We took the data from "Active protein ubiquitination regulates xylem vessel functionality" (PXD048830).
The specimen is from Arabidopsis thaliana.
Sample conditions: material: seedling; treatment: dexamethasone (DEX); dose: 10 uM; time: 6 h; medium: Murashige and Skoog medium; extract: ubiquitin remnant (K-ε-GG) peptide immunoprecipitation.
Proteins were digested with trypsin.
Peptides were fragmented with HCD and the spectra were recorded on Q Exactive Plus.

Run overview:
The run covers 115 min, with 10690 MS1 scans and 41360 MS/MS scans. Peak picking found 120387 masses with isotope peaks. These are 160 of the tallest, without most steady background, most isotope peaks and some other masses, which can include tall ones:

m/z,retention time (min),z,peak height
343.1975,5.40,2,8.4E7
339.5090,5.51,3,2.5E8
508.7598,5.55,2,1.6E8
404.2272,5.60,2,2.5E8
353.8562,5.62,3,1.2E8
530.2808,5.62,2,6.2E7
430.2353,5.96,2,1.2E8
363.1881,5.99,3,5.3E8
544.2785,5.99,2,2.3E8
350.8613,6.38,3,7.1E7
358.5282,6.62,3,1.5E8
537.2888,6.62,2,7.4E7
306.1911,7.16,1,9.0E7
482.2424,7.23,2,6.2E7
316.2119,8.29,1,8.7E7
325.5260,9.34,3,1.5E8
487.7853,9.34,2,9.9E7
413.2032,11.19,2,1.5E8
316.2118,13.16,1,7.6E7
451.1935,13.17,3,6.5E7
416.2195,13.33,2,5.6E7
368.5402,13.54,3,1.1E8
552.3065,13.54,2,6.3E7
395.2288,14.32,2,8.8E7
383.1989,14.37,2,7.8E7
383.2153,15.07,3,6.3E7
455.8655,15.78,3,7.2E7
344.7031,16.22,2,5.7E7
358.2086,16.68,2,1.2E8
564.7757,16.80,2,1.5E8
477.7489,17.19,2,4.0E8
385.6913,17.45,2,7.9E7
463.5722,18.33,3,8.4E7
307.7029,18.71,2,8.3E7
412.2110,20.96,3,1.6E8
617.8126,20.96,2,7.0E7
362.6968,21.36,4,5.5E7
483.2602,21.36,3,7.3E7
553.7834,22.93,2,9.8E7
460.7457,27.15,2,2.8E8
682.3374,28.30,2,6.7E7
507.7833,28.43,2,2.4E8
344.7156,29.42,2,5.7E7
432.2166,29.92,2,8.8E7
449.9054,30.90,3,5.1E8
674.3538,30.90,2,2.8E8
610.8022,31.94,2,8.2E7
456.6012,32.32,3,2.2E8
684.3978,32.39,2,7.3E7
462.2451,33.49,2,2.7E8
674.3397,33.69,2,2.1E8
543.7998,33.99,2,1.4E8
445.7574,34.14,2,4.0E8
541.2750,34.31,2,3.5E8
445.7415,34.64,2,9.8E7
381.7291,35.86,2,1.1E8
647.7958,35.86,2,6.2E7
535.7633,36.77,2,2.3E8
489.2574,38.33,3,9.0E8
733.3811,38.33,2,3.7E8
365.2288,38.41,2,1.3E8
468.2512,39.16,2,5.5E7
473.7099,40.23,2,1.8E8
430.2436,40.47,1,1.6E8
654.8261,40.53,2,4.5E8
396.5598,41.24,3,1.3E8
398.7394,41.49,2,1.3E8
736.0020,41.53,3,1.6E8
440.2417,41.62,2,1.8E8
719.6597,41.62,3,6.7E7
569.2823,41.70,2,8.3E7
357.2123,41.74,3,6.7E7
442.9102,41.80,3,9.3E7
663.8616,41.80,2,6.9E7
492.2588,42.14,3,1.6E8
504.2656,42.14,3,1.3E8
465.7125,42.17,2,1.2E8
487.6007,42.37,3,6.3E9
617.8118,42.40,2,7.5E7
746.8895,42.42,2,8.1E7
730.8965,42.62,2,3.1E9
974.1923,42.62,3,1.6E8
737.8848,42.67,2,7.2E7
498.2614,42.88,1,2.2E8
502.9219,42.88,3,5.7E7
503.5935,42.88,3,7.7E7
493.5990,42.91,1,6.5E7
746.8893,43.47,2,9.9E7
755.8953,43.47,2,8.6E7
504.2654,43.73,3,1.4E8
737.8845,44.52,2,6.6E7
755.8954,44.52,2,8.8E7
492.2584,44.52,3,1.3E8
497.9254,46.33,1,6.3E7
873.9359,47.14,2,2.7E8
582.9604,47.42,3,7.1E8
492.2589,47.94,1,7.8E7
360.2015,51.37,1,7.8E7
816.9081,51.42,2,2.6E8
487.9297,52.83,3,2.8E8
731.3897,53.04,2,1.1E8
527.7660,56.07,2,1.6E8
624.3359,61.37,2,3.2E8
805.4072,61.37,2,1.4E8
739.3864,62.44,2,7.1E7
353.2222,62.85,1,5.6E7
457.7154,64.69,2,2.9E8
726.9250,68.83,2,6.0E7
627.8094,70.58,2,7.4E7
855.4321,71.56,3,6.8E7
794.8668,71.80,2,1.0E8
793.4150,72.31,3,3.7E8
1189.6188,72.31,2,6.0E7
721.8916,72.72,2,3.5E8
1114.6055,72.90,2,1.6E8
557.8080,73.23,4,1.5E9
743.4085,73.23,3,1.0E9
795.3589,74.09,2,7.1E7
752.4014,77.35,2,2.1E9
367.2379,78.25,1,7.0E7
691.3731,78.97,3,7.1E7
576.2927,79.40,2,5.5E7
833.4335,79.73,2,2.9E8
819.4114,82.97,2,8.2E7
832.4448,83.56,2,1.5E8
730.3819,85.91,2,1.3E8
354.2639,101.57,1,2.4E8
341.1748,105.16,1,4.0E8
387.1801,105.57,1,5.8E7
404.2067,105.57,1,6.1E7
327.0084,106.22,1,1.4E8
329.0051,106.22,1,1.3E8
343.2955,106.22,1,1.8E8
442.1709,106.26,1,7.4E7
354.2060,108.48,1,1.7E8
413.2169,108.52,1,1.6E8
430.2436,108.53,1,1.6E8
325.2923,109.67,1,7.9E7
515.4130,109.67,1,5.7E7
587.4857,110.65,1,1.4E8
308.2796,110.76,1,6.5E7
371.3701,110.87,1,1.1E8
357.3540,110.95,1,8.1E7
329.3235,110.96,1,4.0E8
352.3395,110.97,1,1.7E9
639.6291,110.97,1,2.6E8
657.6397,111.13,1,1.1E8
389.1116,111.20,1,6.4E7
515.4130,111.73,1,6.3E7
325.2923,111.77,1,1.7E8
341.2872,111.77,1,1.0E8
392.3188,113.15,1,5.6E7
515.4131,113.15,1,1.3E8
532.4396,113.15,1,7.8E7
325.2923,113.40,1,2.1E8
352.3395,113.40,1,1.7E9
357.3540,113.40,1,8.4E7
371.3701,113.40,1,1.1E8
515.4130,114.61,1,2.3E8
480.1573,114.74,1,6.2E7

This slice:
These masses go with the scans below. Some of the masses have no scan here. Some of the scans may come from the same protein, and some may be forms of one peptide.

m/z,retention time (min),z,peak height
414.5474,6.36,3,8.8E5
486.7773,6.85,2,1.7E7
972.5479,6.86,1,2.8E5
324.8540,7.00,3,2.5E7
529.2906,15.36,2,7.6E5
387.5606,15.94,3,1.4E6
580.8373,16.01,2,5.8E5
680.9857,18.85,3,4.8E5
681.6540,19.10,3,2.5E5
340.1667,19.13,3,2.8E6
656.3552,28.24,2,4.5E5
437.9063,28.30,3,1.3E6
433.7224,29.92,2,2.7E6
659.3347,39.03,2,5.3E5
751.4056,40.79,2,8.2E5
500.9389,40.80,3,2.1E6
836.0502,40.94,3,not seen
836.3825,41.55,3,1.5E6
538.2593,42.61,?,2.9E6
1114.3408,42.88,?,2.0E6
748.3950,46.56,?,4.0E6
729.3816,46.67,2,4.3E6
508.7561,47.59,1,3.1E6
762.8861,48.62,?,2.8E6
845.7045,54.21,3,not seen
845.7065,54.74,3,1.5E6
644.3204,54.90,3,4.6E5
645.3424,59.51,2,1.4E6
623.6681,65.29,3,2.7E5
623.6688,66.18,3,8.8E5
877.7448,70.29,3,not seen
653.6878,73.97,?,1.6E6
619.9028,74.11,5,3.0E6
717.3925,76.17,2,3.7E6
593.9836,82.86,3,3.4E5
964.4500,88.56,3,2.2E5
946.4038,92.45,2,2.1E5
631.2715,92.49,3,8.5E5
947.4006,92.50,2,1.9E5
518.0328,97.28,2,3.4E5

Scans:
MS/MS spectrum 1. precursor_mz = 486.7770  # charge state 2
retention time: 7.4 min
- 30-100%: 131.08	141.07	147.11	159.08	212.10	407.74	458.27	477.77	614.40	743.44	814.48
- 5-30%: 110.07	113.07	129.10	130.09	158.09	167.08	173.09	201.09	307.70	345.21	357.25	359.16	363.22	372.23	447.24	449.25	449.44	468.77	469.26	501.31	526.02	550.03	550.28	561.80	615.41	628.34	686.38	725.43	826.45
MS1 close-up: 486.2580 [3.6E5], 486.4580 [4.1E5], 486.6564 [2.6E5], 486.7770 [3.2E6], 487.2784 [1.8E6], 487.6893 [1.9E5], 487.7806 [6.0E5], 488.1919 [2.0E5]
What it could be: {"GTAELRPTK": 0.99}
Protein: 16 kDa phloem protein 1 (PP16-1, Q9M2T2)
Ion assignments: y7 at 814.48 | y7^2 at 407.74 | y5 at 614.40 | y6 at 743.44 | a2 at 131.08 | b3-H2O at 212.10 | b2 at 159.08 | precursor-H2O^2 at 477.77 | b2-H2O at 141.07 | y8^2 at 458.27 | y1 at 147.11 | y4 at 501.31 | y3 at 345.21 | y1-H2O at 129.10 | b6 at 628.34 | int. TA at 173.09 | int. AE at 201.09 | y1-NH3 at 130.09 | y6^2 at 372.23 | b8 at 826.45 | b4 at 359.16 | y6-H2O at 725.43 | y5^2 at 307.70 | y6-H2O^2 at 363.22

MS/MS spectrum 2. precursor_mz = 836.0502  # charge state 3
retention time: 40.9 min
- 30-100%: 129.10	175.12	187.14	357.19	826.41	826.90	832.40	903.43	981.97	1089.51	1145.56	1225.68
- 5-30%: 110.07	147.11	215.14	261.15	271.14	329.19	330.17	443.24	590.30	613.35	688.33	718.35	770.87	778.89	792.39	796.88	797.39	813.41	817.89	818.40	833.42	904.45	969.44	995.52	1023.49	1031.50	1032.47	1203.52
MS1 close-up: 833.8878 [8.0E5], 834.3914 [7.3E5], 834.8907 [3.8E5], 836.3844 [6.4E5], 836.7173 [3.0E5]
What it could be: {"NK[GG]PSFPNSTESNGEANQFNGPR": 0.99}
Protein: Protein REDUCED CHLOROPLAST COVERAGE 2 (REC2, F4JKH6)
Ion assignments: b2 at 357.19 | y7 at 832.40 | y8 at 903.43 | y10 at 1089.51 | y1 at 175.12 | b5 at 688.33 | y9 at 1032.47 | y5 at 590.30 | y3 at 329.19 | b4^2 at 271.14 | y6 at 718.35 | y4 at 443.24 | y11 at 1203.52 | b8-NH3 at 969.44

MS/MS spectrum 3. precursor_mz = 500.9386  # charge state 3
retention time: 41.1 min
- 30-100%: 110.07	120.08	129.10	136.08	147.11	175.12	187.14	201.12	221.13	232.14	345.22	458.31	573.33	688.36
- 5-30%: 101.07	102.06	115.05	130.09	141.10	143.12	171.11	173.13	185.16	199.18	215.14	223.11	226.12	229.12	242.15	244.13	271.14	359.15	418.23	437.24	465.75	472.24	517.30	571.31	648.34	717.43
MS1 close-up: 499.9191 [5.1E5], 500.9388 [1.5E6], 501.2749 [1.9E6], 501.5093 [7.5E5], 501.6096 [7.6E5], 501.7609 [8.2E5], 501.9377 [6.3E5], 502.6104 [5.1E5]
What it could be: {"DKDLVK[GG]DDLIGR": 0.99}
Protein: FT-interacting protein 4 (FTIP4, Q9C8H3)
Ion assignments: y3 at 345.22 | y1 at 175.12 | y6 at 688.36 | y2 at 232.14 | y4 at 458.31 | y5 at 573.33 | y7^2 at 465.75 | b5 at 571.31 | b3 at 359.15 | b2-H2O at 226.12 | b4 at 472.24 | b2 at 244.13

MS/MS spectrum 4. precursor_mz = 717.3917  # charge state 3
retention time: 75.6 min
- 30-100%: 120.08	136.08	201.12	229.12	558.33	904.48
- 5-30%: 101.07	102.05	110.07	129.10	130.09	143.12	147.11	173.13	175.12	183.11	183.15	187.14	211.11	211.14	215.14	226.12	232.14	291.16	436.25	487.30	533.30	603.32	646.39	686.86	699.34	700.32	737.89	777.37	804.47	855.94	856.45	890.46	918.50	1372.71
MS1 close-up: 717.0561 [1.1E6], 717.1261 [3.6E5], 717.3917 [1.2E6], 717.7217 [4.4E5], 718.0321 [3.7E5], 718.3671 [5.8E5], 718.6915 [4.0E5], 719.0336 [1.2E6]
What it could be: {"EVIPPQIPEDLNSAIK[GG]SGK selected as M+1": 0.99}
Protein: ATP-citrate synthase beta chain protein 2 (ACLB-2, Q9FGX1)
Ion assignments: y16^2 at 904.48 | a2 at 201.12 | b2 at 229.12 | y1-H2O at 129.10 | int. IPPQ at 436.25 | y4 at 533.30 | y1 at 147.11 | y12 at 1372.71 | y3 at 291.16 | y7 at 804.47 | a1 at 102.05 | y8 at 918.50 | y12^2 at 686.86 | b2-H2O at 211.11 | y5 at 646.39 | y16^3 at 603.32 | y1-NH3 at 130.09 | y15^2 at 855.94 | int. PQ at 226.12 | int. IP-CO at 183.15 | int. IP at 211.14 | imm Q at 101.07

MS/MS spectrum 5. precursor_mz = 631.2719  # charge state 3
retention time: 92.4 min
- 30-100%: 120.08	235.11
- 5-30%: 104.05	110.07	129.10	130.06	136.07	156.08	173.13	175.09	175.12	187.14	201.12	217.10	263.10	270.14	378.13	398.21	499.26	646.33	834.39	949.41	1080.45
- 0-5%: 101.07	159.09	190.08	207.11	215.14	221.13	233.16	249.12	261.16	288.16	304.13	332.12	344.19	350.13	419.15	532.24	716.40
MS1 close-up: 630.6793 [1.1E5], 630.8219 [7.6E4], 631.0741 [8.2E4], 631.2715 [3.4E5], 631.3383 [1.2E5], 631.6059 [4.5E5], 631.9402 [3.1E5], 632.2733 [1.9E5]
What it could be: {"DFDFSSLMDGMFTK[GG]H": 0.99}
Protein: ADP-ribosylation factor GTPase-activating protein AGD5 (AGD5, Q9FL69)
Ion assignments: a2 at 235.11 | imm F at 120.08 | b2 at 263.10 | y7 at 949.41 | y4 at 646.33 | b3 at 378.13 | y8 at 1080.45 | y6 at 834.39 | imm M at 104.05 | y1 at 156.08 | y3 at 499.26 | int. SL at 201.12 | y2 at 398.21 | imm H at 110.07 | int. SSL-H2O at 270.14 | int. SL-CO at 173.13 | int. FT-CO at 221.13 | int. FT at 249.12 | int. SSL at 288.16 | a3 at 350.13 | int. TK[GG] at 344.19

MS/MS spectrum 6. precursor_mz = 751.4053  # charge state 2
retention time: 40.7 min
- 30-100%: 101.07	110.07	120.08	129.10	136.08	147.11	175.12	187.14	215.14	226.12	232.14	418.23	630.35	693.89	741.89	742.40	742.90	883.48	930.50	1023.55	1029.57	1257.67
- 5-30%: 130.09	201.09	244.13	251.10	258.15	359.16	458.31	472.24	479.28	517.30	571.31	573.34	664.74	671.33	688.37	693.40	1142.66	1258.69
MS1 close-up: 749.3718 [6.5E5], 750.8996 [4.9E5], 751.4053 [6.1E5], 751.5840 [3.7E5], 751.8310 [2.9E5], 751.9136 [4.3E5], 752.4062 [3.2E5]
What it could be: {"DKDLVK[GG]DDLIGR selected as M+1": 0.99}
Protein: FT-interacting protein 4 (FTIP4, Q9C8H3)
Ion assignments: y7 at 930.50 | precursor-NH3^2 M+1 at 742.90 | y1 at 175.12 | precursor-NH3^2 at 742.40 | y11^2 M+1 at 693.89 | y8 at 1029.57 | b2-H2O at 226.12 | precursor-H2O^2 at 741.89 | y2 at 232.14 | y6 at 688.37 | b3 at 359.16 | y9 at 1142.66 | b2 at 244.13 | b4 at 472.24 | y5 at 573.34 | y4 at 458.31 | b5 at 571.31 | y6-NH3 at 671.33 | y11^2 at 693.40

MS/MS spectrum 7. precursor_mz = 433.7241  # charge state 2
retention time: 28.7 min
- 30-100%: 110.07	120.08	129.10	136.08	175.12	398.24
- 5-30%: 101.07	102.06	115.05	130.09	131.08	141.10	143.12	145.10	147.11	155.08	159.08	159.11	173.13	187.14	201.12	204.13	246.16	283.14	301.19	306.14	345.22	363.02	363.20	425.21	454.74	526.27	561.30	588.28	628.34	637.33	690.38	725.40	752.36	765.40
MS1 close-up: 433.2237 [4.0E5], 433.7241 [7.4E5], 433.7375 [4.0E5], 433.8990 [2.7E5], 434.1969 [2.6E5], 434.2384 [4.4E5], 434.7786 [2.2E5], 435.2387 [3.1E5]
What it could be: {"TGFYPPGK": 0.99}
Protein: Protein REDUCED CHLOROPLAST COVERAGE 2 (REC2, F4JKH6)
Ion assignments: imm F at 120.08 | y4 at 398.24 | imm Y at 136.08 | y1-H2O at 129.10 | y1 at 147.11 | b2 at 159.08 | y1-NH3 at 130.09 | y5 at 561.30 | a2 at 131.08 | y7 at 765.40 | precursor-NH3^2 at 425.21 | b3 at 306.14 | y3 at 301.19 | y2 at 204.13 | int. PG at 155.08

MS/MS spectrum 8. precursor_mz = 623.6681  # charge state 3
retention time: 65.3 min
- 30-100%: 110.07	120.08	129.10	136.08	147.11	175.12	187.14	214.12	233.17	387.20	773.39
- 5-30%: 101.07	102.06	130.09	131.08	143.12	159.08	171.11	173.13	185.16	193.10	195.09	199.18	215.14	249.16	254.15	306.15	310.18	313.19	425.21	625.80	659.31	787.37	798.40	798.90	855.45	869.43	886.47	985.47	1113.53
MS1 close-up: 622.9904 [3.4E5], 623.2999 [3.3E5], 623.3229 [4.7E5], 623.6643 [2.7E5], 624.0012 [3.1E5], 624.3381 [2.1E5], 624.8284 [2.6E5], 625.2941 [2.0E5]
What it could be: {"VNVIEAQDLIPSDK[GG]GR selected as M+1": 0.90}
Protein: FT-interacting protein 4 (FTIP4, Q9C8H3)
Ion assignments: y6 at 773.39 | y1 at 175.12 | y6^2 at 387.20 | b2 at 214.12 | y5-NH3 at 659.31 | imm Q at 101.07 | b8 at 869.43 | y7 at 886.47 | b3 at 313.19 | imm E at 102.06

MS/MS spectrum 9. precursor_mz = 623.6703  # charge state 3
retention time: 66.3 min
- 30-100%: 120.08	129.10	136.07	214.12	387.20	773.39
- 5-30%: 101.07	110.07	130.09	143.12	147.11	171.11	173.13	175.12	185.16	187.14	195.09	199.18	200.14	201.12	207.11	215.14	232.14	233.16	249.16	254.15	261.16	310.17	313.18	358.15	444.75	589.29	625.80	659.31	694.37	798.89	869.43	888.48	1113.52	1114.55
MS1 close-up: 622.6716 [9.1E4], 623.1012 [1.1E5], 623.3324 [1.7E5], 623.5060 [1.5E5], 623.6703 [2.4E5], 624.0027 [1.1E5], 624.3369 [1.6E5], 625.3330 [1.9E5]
What it could be: {"VNVIEAQDLIPSDK[GG]GR selected as M+1": 0.90}
Protein: FT-interacting protein 4 (FTIP4, Q9C8H3)
Ion assignments: y6 at 773.39 | b2 at 214.12 | y6^2 at 387.20 | y1 at 175.12 | b3 at 313.18 | imm Q at 101.07 | b8 at 869.43 | y5-NH3 at 659.31 | y2 at 232.14

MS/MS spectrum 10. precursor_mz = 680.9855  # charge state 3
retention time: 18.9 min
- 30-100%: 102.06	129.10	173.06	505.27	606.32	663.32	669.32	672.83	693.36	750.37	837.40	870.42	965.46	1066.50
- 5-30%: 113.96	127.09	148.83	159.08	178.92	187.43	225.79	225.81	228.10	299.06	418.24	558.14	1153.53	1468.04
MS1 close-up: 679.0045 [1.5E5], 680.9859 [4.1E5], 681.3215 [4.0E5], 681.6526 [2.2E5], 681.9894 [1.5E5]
What it could be: {"DGEGTSVK[GG]STGASGSTSGSVR": 0.99}
Protein: E3 ubiquitin-protein ligase ATL6 (ATL6, Q8RXX9)
Ion assignments: y8 at 750.37 | b2 at 173.06 | y9 at 837.40 | y7 at 693.36 | y5 at 505.27 | imm E at 102.06 | y11 at 965.46 | y18^2 at 870.42 | y12 at 1066.50 | y6 at 606.32 | y13 at 1153.53 | y4 at 418.24 | int. GT at 159.08

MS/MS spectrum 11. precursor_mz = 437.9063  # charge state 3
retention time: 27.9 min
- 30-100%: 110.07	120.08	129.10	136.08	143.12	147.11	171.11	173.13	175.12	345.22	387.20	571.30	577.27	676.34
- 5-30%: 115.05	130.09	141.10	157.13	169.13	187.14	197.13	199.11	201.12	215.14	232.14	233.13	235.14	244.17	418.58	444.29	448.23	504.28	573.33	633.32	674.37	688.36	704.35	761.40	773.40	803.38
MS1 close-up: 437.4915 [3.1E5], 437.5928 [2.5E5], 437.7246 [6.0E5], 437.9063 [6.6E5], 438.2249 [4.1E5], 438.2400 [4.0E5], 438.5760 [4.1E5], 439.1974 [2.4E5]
What it could be: {"VAPNK[GG]DEVLGR": 0.99}
Protein: FT-interacting protein 4 (FTIP4, Q9C8H3) (or a close relative)
Ion assignments: a2 at 143.12 | b2 at 171.11 | y9^2 at 571.30 | y1 at 175.12 | y3 at 345.22 | y2 at 232.14 | y4 at 444.29 | y5 at 573.33 | y6 at 688.36

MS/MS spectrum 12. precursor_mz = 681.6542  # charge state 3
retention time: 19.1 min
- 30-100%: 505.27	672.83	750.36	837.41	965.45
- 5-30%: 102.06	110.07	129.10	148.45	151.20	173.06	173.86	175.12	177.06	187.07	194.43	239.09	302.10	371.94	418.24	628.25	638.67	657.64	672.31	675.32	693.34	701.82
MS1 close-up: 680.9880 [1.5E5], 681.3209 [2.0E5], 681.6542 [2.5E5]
What it could be: {"DGEGTSVK[GG]STGASGSTSGSVR selected as M+2": 0.90}
Protein: E3 ubiquitin-protein ligase ATL6 (ATL6, Q8RXX9)
Ion assignments: y8 at 750.36 | y9 at 837.41 | y5 at 505.27 | y11 at 965.45 | b2 at 173.06 | imm E at 102.06 | b7-H2O at 628.25 | y1 at 175.12 | y7 at 693.34 | y4 at 418.24 | b3 at 302.10 | int. GE at 187.07

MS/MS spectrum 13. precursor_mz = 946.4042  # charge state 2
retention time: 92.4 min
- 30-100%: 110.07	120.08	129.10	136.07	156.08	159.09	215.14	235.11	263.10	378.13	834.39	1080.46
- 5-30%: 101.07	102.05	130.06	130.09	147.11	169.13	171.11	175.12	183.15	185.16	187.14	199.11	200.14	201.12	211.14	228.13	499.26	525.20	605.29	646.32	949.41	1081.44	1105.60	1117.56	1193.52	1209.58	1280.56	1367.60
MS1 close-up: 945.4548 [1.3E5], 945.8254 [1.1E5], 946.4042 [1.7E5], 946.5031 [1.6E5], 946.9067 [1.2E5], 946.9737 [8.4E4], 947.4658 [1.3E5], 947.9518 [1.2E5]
Same neutral mass as scan 5, in a different charge state and at about the same time. Shared peaks include that scan's b2, b3, y1, y3, y4, y6, y7 and y8.
What it could be: {"DFDFSSLMDGMFTK[GG]H": 0.99}
Protein: ADP-ribosylation factor GTPase-activating protein AGD5 (AGD5, Q9FL69)
Ion assignments: imm F at 120.08 | b3 at 378.13 | y8 at 1080.46 | a2 at 235.11 | b2 at 263.10 | y6 at 834.39 | y1 at 156.08 | imm H at 110.07 | y10 at 1280.56 | y11 at 1367.60 | y7 at 949.41 | y4 at 646.32 | y9 at 1193.52 | int. SL at 201.12 | b4 at 525.20 | y3 at 499.26

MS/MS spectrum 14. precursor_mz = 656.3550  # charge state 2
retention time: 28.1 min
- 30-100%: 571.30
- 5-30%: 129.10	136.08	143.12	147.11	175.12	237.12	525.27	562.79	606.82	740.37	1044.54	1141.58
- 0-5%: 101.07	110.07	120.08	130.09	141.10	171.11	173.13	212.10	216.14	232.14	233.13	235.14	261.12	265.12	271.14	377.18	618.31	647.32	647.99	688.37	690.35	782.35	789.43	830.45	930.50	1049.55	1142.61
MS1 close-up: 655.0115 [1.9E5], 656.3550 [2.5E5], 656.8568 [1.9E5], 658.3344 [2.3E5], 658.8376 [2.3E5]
The same neutral mass as scan 11, at another charge and at about the same time. Shared peaks include that scan's b2, y1, y2, y6 and y9^2.
What it could be: {"VAPNK[GG]DEVLGR": 0.99}
Protein: FT-interacting protein 4 (FTIP4, Q9C8H3) (or a close relative)
Ion assignments: y9^2 at 571.30 | y9-NH3^2 at 562.79 | y9 at 1141.58 | a2 at 143.12 | y10^2 at 606.82 | y1 at 175.12 | y8 at 1044.54 | int. PN at 212.10 | b2 at 171.11 | y2 at 232.14 | y7 at 930.50 | y6 at 688.37

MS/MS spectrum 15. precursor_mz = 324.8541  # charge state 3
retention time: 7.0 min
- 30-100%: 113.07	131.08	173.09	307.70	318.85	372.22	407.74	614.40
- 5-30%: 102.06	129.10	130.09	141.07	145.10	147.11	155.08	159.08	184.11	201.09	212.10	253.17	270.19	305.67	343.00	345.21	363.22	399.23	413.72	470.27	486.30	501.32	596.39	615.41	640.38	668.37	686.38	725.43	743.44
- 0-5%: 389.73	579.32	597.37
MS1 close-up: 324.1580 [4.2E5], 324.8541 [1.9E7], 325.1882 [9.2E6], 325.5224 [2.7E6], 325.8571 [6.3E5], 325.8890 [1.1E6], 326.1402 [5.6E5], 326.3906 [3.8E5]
The same neutral mass as scan 1, in a different charge state and at about the same time. Shared peaks include scan 1's y1, y3, y4, y5, y5^2, y6, y6^2 and y7^2.
What it could be: {"GTAELRPTK": 0.99}
Protein: 16 kDa phloem protein 1 (PP16-1, Q9M2T2)
Ion assignments: y7^2 at 407.74 | y5 at 614.40 | a2 at 131.08 | int. TA at 173.09 | y5^2 at 307.70 | y6^2 at 372.22 | precursor-H2O^3 at 318.85 | y6-H2O^2 at 363.22 | y1-H2O at 129.10 | int. AE at 201.09 | b2 at 159.08 | y1-NH3 at 130.09 | y6 at 743.44 | y1 at 147.11 | int. TA-H2O at 155.08 | b2-H2O at 141.07 | y4 at 501.32 | y3 at 345.21 | int. TA-CO at 145.10 | imm E at 102.06 | int. AELR at 470.27 | b3-H2O at 212.10 | y6-H2O at 725.43 | int. LR at 270.19 | y5-H2O at 596.39 | b8^2 at 413.72 | b6-H2O^2 at 305.67 | y7-NH3^2 at 399.23 | y5-NH3 at 597.37

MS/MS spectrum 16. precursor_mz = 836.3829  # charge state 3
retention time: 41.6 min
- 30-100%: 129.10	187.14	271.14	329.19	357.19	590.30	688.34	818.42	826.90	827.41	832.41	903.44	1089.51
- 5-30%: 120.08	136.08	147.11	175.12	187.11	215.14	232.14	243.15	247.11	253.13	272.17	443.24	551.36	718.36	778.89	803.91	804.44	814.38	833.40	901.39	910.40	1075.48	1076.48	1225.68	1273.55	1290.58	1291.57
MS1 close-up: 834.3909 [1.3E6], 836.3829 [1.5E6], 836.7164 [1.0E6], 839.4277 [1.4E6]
What it could be: {"NK[GG]PSFPNSTESNGEANQFNGPR selected as M+1": 0.60, "NK[GG]PSFPNSTESN[Deamidated]GEANQFNGPR": 0.25, "NK[GG]PSFPN[Deamidated]STESNGEANQFNGPR": 0.10}
Protein: Protein REDUCED CHLOROPLAST COVERAGE 2 (REC2, F4JKH6)
Ion assignments (top candidate): b2 at 357.19 | y8 at 903.44 | y3 at 329.19 | y10 at 1089.51 | b5 at 688.34 | y7 at 832.41 | b4^2 at 271.14 | y5 at 590.30 | y6 at 718.36 | y1 at 175.12 | y4 at 443.24 | imm F at 120.08 | y2 at 272.17 | y12 at 1290.58 | y20^2 at 1075.48 | y17-NH3^2 at 901.39 | y12-NH3 at 1273.55

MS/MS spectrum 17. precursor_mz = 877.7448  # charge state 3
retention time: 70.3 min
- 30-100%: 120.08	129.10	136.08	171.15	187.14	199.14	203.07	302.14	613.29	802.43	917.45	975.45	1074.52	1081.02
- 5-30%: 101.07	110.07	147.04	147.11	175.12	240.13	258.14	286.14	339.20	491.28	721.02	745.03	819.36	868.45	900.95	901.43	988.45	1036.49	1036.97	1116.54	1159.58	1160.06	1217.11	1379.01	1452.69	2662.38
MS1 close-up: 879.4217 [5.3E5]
What it could be: {"SDVASVASADEFEYK[GG]DPVDGSISK selected as M+1": 0.90}
Protein: Probable phosphoglucomutase, cytoplasmic 1 (At1g23190, O49299)
Ion assignments: imm F at 120.08 | b3 at 302.14 | imm Y at 136.08 | y8 at 802.43 | y1-H2O at 129.10 | y9 at 917.45 | b2 at 203.07 | int. VAS at 258.14 | int. VAS-H2O at 240.13 | y10 at 1159.58 | y1 at 147.11 | y18^2 at 1036.49 | y5 at 491.28 | int. DVA at 286.14

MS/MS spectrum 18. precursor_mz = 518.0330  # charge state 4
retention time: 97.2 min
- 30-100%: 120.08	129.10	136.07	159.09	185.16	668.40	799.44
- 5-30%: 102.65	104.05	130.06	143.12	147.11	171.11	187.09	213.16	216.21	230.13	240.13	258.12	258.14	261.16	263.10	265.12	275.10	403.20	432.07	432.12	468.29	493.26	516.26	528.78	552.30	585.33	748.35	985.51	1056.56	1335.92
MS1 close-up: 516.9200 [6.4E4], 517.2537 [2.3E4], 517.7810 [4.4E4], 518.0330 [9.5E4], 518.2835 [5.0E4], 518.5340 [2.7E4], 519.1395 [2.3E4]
What it could be: {"EKDGIWAVLAWMSILAHK selected as M+1": 0.90}
Protein: Probable phosphoglucomutase, cytoplasmic 1 (At1g23190, O49299)
Ion assignments: imm W at 159.09 | y7 at 799.44 | y6 at 668.40 | y1-H2O at 129.10 | int. VL-CO at 185.16 | int. WA at 258.12 | y8^2 at 493.26 | y10^2 at 585.33 | y8 at 985.51 | y9 at 1056.56 | int. GI-CO at 143.12 | b2-H2O at 240.13 | b3^2 at 187.09 | y1 at 147.11 | y4 at 468.29 | int. VL at 213.16 | imm M at 104.05 | int. GI at 171.11 | y9^2 at 528.78 | int. WA-CO at 230.13 | b2 at 258.14

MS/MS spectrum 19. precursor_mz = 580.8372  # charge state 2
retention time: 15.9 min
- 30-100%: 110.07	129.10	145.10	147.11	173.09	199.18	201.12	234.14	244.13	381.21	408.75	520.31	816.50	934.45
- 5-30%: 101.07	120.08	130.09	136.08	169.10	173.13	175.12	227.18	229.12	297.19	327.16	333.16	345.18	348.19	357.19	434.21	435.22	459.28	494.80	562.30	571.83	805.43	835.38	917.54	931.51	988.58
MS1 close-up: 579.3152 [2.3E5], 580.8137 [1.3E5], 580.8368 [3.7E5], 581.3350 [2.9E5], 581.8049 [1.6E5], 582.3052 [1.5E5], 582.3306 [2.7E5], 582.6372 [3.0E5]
What it could be: {"TAATPAKPLYK": 0.99}
Protein: hypothetical protein (AT9943_LOCUS11431, A0A7G2EML3)
Ion assignments: y7 at 816.50 | y1-H2O at 129.10 | b2 at 173.09 | b3 at 244.13 | y1 at 147.11 | y4 at 520.31 | y7^2 at 408.75 | a2 at 145.10 | b4 at 345.18 | y9 at 988.58 | precursor-H2O^2 at 571.83 | int. PA at 169.10 | y1-NH3 at 130.09 | y8^2 at 459.28 | imm Y at 136.08 | y8 at 917.54 | b4-H2O at 327.16 | y9^2 at 494.80 | int. PAK at 297.19

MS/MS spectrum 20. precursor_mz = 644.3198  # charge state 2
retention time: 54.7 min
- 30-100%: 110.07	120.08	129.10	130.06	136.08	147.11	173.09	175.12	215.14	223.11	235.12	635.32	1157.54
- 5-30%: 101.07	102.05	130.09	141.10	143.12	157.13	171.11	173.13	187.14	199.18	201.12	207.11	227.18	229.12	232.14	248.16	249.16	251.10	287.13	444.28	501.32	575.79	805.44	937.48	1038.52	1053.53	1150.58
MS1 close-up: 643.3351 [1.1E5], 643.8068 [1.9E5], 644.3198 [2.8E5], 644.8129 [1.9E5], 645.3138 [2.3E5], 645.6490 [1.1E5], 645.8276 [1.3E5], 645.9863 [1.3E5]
What it could be: {"HPWEDVLYTK": 0.55, "another sequence or form": 0.45}
Protein: ATP-citrate synthase beta chain protein 2 (ACLB-2, Q9FGX1) (or a close relative), if the peptide is right
Ion assignments: imm H at 110.07 | imm Y at 136.08 | precursor-H2O^2 at 635.32 | y1-H2O at 129.10 | y1 at 147.11 | b2 at 235.12 | y9^2 at 575.79 | y1-NH3 at 130.09 | y9 at 1150.58 | y2 at 248.16 | y8 at 1053.53 | imm E at 102.05

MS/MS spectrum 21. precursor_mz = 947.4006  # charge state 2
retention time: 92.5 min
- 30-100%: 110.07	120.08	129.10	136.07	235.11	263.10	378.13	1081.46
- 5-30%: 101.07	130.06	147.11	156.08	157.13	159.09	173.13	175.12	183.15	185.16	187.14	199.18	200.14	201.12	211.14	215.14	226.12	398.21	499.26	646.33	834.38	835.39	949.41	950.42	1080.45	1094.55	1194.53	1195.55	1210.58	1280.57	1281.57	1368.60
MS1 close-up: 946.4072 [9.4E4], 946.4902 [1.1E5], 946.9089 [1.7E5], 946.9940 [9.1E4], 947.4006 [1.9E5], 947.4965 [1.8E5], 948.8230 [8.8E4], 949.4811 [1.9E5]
What it could be: {"DFDFSSLMDGMFTK[GG]H selected as M+2": 0.99}
Protein: ADP-ribosylation factor GTPase-activating protein AGD5 (AGD5, Q9FL69)
Ion assignments: imm F at 120.08 | b3 at 378.13 | a2 at 235.11 | b2 at 263.10 | imm H at 110.07 | y8 M+1 at 1081.46 | y7 M+1 at 950.42 | y1 at 156.08 | y6 M+1 at 835.39 | y8 at 1080.45 | y6 at 834.38 | y10 M+1 at 1281.57 | y2 at 398.21 | y7 at 949.41 | int. SL-CO at 173.13 | y10 at 1280.57 | y3 at 499.26 | int. SL at 201.12 | y4 at 646.33

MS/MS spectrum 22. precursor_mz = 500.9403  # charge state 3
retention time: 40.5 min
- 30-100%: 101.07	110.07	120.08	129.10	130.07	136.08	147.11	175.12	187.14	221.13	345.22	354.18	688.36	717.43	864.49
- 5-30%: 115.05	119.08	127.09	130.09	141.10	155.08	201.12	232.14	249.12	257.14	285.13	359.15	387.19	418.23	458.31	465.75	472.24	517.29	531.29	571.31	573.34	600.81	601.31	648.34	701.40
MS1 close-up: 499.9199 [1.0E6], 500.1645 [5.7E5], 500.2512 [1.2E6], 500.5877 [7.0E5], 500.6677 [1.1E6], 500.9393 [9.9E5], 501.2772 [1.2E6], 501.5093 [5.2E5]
The same precursor as scan 3. The peaks in common include scan 3's b5, y1, y2, y3, y4, y5, y6 and y7^2.
What it could be: {"DKDLVK[GG]DDLIGR": 0.99}
Protein: FT-interacting protein 4 (FTIP4, Q9C8H3)
Ion assignments: y1 at 175.12 | y6 at 688.36 | y3 at 345.22 | y4 at 458.31 | y2 at 232.14 | y5 at 573.34 | y7^2 at 465.75 | b4 at 472.24 | b5 at 571.31 | b3 at 359.15

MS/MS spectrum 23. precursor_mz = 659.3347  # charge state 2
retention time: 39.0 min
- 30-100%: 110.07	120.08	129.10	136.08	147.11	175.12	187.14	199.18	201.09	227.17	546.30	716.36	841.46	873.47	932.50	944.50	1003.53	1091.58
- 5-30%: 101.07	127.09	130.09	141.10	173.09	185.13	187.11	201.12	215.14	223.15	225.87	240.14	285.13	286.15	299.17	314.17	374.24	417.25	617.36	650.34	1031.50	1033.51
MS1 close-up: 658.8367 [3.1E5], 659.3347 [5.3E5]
What it could be: {"VWSLDPSDK[GG]R selected as M+1": 0.99}
Protein: hypothetical protein (AT9943_LOCUS11431, A0A7G2EML3)
Ion assignments: y1 at 175.12 | y5 at 716.36 | y7 at 944.50 | b2 at 286.15 | y8 at 1031.50 | y2 at 417.25

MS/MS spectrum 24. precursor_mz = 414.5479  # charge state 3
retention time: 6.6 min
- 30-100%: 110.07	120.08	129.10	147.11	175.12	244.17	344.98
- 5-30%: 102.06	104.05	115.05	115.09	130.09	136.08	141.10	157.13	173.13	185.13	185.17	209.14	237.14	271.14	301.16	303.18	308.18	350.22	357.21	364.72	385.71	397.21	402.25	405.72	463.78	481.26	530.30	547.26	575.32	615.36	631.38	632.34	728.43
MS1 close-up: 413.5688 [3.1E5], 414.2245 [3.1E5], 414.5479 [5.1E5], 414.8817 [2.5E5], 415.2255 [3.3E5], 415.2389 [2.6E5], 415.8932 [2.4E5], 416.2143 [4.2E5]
What it could be: {"HVIMEGGEK[GG]K": 0.99}
Protein: FT-interacting protein 4 (FTIP4, Q9C8H3)
Ion assignments: y1-H2O at 129.10 | imm H at 110.07 | y1 at 147.11 | y1-NH3 at 130.09 | imm E at 102.06 | b3 at 350.22 | b2 at 237.14 | b4 at 481.26 | y5 at 632.34 | imm M at 104.05 | a2 at 209.14 | y4 at 575.32

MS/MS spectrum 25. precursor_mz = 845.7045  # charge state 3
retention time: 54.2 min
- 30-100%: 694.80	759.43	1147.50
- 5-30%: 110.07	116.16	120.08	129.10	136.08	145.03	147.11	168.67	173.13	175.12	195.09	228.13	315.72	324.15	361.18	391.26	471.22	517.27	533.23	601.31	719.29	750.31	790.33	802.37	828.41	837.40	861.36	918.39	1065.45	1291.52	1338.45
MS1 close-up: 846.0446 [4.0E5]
What it could be: {"MGLGK[GG]SDTGGEPPEFGAAADGDADR": 0.90}
Protein: Probable phosphoglucomutase, cytoplasmic 1 (At1g23190, O49299)
Ion assignments: y14^2 at 694.80 | b11 at 1147.50 | y10 at 918.39 | y1 at 175.12 | imm F at 120.08 | y7 at 719.29 | y11 at 1065.45 | y5 at 533.23 | int. GLG at 228.13 | b5 at 601.31 | y8 at 790.33 | int. EPP at 324.15 | y3 at 361.18 | y9 at 861.36 | int. PPEF at 471.22

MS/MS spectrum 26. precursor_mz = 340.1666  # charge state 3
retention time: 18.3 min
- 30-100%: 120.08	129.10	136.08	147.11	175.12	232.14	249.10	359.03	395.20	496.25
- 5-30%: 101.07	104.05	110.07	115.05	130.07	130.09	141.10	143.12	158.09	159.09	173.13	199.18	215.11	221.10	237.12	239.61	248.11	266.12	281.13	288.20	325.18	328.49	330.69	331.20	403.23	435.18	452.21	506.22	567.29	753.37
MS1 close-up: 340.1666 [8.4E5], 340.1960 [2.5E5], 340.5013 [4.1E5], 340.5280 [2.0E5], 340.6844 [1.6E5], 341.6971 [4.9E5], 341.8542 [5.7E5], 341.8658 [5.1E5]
What it could be: {"QHWATYGR": 0.99}
Protein: Probable phosphoglucomutase, cytoplasmic 1 (At1g23190, O49299) (or a close relative)
Ion assignments: imm Y at 136.08 | y3 at 395.20 | y2 at 232.14 | b2-NH3 at 249.10 | y1 at 175.12 | y4 at 496.25 | imm H at 110.07 | imm W at 159.09 | b3-NH3 at 435.18 | b4-NH3 at 506.22 | y1-NH3 at 158.09 | a1 at 101.07 | y2-NH3 at 215.11 | b2-H2O at 248.11 | b2 at 266.12 | y6 at 753.37 | y5 at 567.29

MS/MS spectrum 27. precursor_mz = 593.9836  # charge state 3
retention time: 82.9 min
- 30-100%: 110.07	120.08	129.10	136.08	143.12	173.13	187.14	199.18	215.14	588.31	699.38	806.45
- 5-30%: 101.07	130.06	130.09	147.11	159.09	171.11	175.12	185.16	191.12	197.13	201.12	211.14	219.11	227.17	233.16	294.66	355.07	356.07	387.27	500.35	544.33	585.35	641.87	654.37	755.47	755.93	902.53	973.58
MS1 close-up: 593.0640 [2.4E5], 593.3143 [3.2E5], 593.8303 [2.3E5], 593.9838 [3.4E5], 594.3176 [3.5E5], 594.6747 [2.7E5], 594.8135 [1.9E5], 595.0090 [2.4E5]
What it could be: {"SLNLK[GG]FFEVPTGWK": 0.60, "another sequence or form": 0.40}
Protein: Probable phosphoglucomutase, cytoplasmic 1 (At1g23190, O49299), if the peptide is right
Ion assignments: imm F at 120.08 | y5 at 588.31 | a2 at 173.13 | y1-H2O at 129.10 | y1 at 147.11 | b2 at 201.12 | imm W at 159.09 | y1-NH3 at 130.09 | y5^2 at 294.66

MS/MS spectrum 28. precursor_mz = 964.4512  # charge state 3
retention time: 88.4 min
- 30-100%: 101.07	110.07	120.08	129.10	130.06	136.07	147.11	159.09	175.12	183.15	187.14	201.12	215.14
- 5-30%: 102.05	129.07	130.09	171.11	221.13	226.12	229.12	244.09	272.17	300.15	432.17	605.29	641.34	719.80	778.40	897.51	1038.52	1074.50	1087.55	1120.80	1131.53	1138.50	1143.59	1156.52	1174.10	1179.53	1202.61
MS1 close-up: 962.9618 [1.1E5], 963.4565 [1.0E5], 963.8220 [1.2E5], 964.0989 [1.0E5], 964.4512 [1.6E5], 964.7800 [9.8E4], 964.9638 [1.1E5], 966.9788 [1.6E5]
What it could be: unassigned

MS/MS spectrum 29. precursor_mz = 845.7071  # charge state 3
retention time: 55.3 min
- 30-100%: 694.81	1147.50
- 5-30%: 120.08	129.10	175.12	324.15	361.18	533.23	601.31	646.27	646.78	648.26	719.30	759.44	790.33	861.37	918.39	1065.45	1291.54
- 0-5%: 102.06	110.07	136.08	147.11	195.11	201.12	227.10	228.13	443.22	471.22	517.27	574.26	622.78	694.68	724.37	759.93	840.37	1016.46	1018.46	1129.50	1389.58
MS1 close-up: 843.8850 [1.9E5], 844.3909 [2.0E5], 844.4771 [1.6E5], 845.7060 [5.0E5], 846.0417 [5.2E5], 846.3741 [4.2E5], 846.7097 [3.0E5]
The same precursor as scan 25. Recurring here: scan 25's y3, y5, y7, y8, y9, y10, y11 and y14^2.
What it could be: {"MGLGK[GG]SDTGGEPPEFGAAADGDADR": 0.99}
Protein: Probable phosphoglucomutase, cytoplasmic 1 (At1g23190, O49299)
Ion assignments: y14^2 at 694.81 | b11 at 1147.50 | y10 at 918.39 | y8 at 790.33 | y5 at 533.23 | y7 at 719.30 | y11 at 1065.45 | int. EPP at 324.15 | y1 at 175.12 | y13 at 1291.54 | y6 at 648.26 | y9 at 861.37 | y13^2 M+1 at 646.78 | y13^2 at 646.27 | y3 at 361.18 | b5 at 601.31 | imm F at 120.08 | int. PPEF at 471.22 | int. PP at 195.11 | int. GLG at 228.13 | b11-H2O at 1129.50 | b12^2 at 622.78 | int. EP at 227.10 | b10 at 1018.46 | imm E at 102.06 | b11^2 at 574.26

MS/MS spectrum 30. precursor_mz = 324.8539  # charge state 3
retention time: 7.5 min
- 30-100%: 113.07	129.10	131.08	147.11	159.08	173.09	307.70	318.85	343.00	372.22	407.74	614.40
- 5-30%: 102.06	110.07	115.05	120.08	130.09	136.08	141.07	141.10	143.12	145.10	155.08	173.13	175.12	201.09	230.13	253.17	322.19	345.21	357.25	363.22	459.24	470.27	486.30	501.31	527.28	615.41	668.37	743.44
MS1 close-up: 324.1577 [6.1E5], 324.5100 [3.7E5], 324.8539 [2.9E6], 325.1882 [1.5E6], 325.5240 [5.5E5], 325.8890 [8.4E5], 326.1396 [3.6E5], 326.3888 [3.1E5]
Same neutral mass as scan 1, at another charge and at about the same time. Recurring here: that scan's y1, y3, y4, y5, y5^2, y6, y6^2 and y7^2.
What it could be: {"GTAELRPTK": 0.99}
Protein: 16 kDa phloem protein 1 (PP16-1, Q9M2T2)
Ion assignments: y7^2 at 407.74 | y5 at 614.40 | a2 at 131.08 | int. TA at 173.09 | y1-H2O at 129.10 | y6^2 at 372.22 | y1 at 147.11 | b2 at 159.08 | y5^2 at 307.70 | precursor-H2O^3 at 318.85 | y1-NH3 at 130.09 | y6-H2O^2 at 363.22 | int. AE at 201.09 | b2-H2O at 141.07 | int. TA-H2O at 155.08 | imm E at 102.06 | int. TA-CO at 145.10 | y6 at 743.44 | y3 at 345.21 | y4 at 501.31 | int. AELR at 470.27

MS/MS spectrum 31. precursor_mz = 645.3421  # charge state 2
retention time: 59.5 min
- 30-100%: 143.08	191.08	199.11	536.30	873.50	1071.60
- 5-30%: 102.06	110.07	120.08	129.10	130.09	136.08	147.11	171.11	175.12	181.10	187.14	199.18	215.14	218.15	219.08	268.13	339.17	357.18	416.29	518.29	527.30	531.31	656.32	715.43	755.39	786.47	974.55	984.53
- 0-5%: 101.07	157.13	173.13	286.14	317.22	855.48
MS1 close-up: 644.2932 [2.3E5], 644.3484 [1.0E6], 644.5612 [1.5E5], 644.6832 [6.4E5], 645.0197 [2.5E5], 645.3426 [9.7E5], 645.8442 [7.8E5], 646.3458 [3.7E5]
What it could be: {"SMPTSAALDVVAK": 0.99}
Protein: Probable phosphoglucomutase, cytoplasmic 1 (At1g23190, O49299) (or a close relative)
Ion assignments: y11^2 at 536.30 | y9 at 873.50 | int. AA at 143.08 | a2 at 191.08 | y11 at 1071.60 | int. PT at 199.11 | int. VA at 171.11 | y10 at 974.55 | y1-H2O at 129.10 | y7 at 715.43 | y8 at 786.47 | y2 at 218.15 | y1 at 147.11 | b2 at 219.08 | y11-H2O^2 at 527.30 | int. PT-H2O at 181.10 | y4 at 416.29 | y5 at 531.31 | int. PTS-H2O at 268.13 | y1-NH3 at 130.09 | int. PTSA at 357.18 | y3 at 317.22 | int. PTS at 286.14

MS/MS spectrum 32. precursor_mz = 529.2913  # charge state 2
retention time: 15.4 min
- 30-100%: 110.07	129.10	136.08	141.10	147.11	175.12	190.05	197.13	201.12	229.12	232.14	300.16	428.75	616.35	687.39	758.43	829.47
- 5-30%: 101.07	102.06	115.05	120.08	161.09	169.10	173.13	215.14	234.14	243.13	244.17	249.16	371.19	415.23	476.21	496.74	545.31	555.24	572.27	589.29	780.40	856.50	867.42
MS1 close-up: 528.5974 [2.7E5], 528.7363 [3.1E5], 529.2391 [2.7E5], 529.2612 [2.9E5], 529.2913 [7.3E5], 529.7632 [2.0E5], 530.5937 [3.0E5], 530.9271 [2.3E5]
What it could be: {"DLAAAAQK[GG]R": 0.99}
Protein: Kinesin-like protein KIN-7M, chloroplastic (KIN7M, Q9SJU0)
Ion assignments: a2 at 201.12 | b2 at 229.12 | y5 at 687.39 | y6 at 758.43 | y7 at 829.47 | b3 at 300.16 | y1 at 175.12 | y4 at 616.35 | b4 at 371.19 | y3 at 545.31 | y7^2 at 415.23 | imm Q at 101.07

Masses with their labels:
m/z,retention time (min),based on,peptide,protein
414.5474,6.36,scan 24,HVIMEGGEK[GG]K,FTIP4
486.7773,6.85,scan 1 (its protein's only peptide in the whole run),GTAELRPTK,PP16-1 (rests on one peptide)
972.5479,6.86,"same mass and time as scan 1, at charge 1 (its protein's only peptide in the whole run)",GTAELRPTK,PP16-1 (rests on one peptide)
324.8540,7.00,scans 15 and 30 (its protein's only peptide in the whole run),GTAELRPTK,PP16-1 (rests on one peptide)
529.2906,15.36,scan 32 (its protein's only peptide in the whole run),DLAAAAQK[GG]R,KIN7M (rests on one peptide)
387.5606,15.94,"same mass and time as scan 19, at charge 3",TAATPAKPLYK,hypothetical protein (A0A7G2EML3)
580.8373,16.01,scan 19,TAATPAKPLYK,hypothetical protein (A0A7G2EML3)
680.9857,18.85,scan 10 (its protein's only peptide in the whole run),DGEGTSVK[GG]STGASGSTSGSVR,ATL6 (rests on one peptide)
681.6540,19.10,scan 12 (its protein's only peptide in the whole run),DGEGTSVK[GG]STGASGSTSGSVR selected as M+2,ATL6 (rests on one peptide)
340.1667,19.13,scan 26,QHWATYGR,At1g23190 (or a close relative)
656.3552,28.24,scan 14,VAPNK[GG]DEVLGR,FTIP4 (or a close relative)
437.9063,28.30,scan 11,VAPNK[GG]DEVLGR,FTIP4 (or a close relative)
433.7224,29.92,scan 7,TGFYPPGK,REC2
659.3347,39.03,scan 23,VWSLDPSDK[GG]R selected as M+1,hypothetical protein (A0A7G2EML3)
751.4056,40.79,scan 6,DKDLVK[GG]DDLIGR selected as M+1,FTIP4
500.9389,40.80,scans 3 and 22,DKDLVK[GG]DDLIGR,FTIP4
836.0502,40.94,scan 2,NK[GG]PSFPNSTESNGEANQFNGPR,REC2
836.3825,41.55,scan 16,NK[GG]PSFPNSTESNGEANQFNGPR selected as M+1 (uncertain),REC2
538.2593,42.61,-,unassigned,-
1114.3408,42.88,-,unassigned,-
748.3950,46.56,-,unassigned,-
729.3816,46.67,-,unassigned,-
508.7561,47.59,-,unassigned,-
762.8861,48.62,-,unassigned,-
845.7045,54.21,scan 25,MGLGK[GG]SDTGGEPPEFGAAADGDADR,At1g23190
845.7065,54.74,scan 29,MGLGK[GG]SDTGGEPPEFGAAADGDADR,At1g23190
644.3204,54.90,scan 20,HPWEDVLYTK (uncertain),"ACLB-2 (or a close relative), if the peptide is right"
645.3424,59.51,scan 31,SMPTSAALDVVAK,At1g23190 (or a close relative)
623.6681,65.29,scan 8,VNVIEAQDLIPSDK[GG]GR selected as M+1,FTIP4
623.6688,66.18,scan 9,VNVIEAQDLIPSDK[GG]GR selected as M+1,FTIP4
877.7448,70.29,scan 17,SDVASVASADEFEYK[GG]DPVDGSISK selected as M+1,At1g23190
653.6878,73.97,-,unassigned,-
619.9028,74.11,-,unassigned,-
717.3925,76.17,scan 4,EVIPPQIPEDLNSAIK[GG]SGK selected as M+1,ACLB-2
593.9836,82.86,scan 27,SLNLK[GG]FFEVPTGWK (uncertain),"At1g23190, if the peptide is right"
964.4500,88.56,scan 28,unassigned,-
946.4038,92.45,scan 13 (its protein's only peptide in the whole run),DFDFSSLMDGMFTK[GG]H,AGD5 (rests on one peptide)
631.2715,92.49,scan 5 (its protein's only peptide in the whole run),DFDFSSLMDGMFTK[GG]H,AGD5 (rests on one peptide)
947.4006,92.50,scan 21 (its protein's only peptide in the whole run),DFDFSSLMDGMFTK[GG]H selected as M+2,AGD5 (rests on one peptide)
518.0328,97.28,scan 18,EKDGIWAVLAWMSILAHK selected as M+1,At1g23190

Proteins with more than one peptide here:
- Scans 2, 7 and 16: 2 peptides of Protein REDUCED CHLOROPLAST COVERAGE 2 (REC2, F4JKH6). These scans cover residues 255-262 and 1647-1668 of its 1819 residues.
- Scans 3, 6, 8, 9, 11, 14, 22 and 24: 4 peptides of FT-interacting protein 4 (FTIP4, Q9C8H3). These scans cover residues 108-119, 205-220, 273-283 and 310-319 of its 776 residues. 1 of the peptides could also come from a close relative.
- Scans 17, 18, 25, 26, 29 and 31: 5 peptides of Probable phosphoglucomutase, cytoplasmic 1 (At1g23190, O49299). These scans cover residues 280-304, 344-356, 398-415, 435-442 and 484-507 of its 583 residues. 2 of the peptides could also come from a close relative. Scan 27 may belong here too.
- Scans 19 and 23: 2 peptides of hypothetical protein (AT9943_LOCUS11431, A0A7G2EML3). These scans cover residues 73-82 and 504-514 of its 788 residues.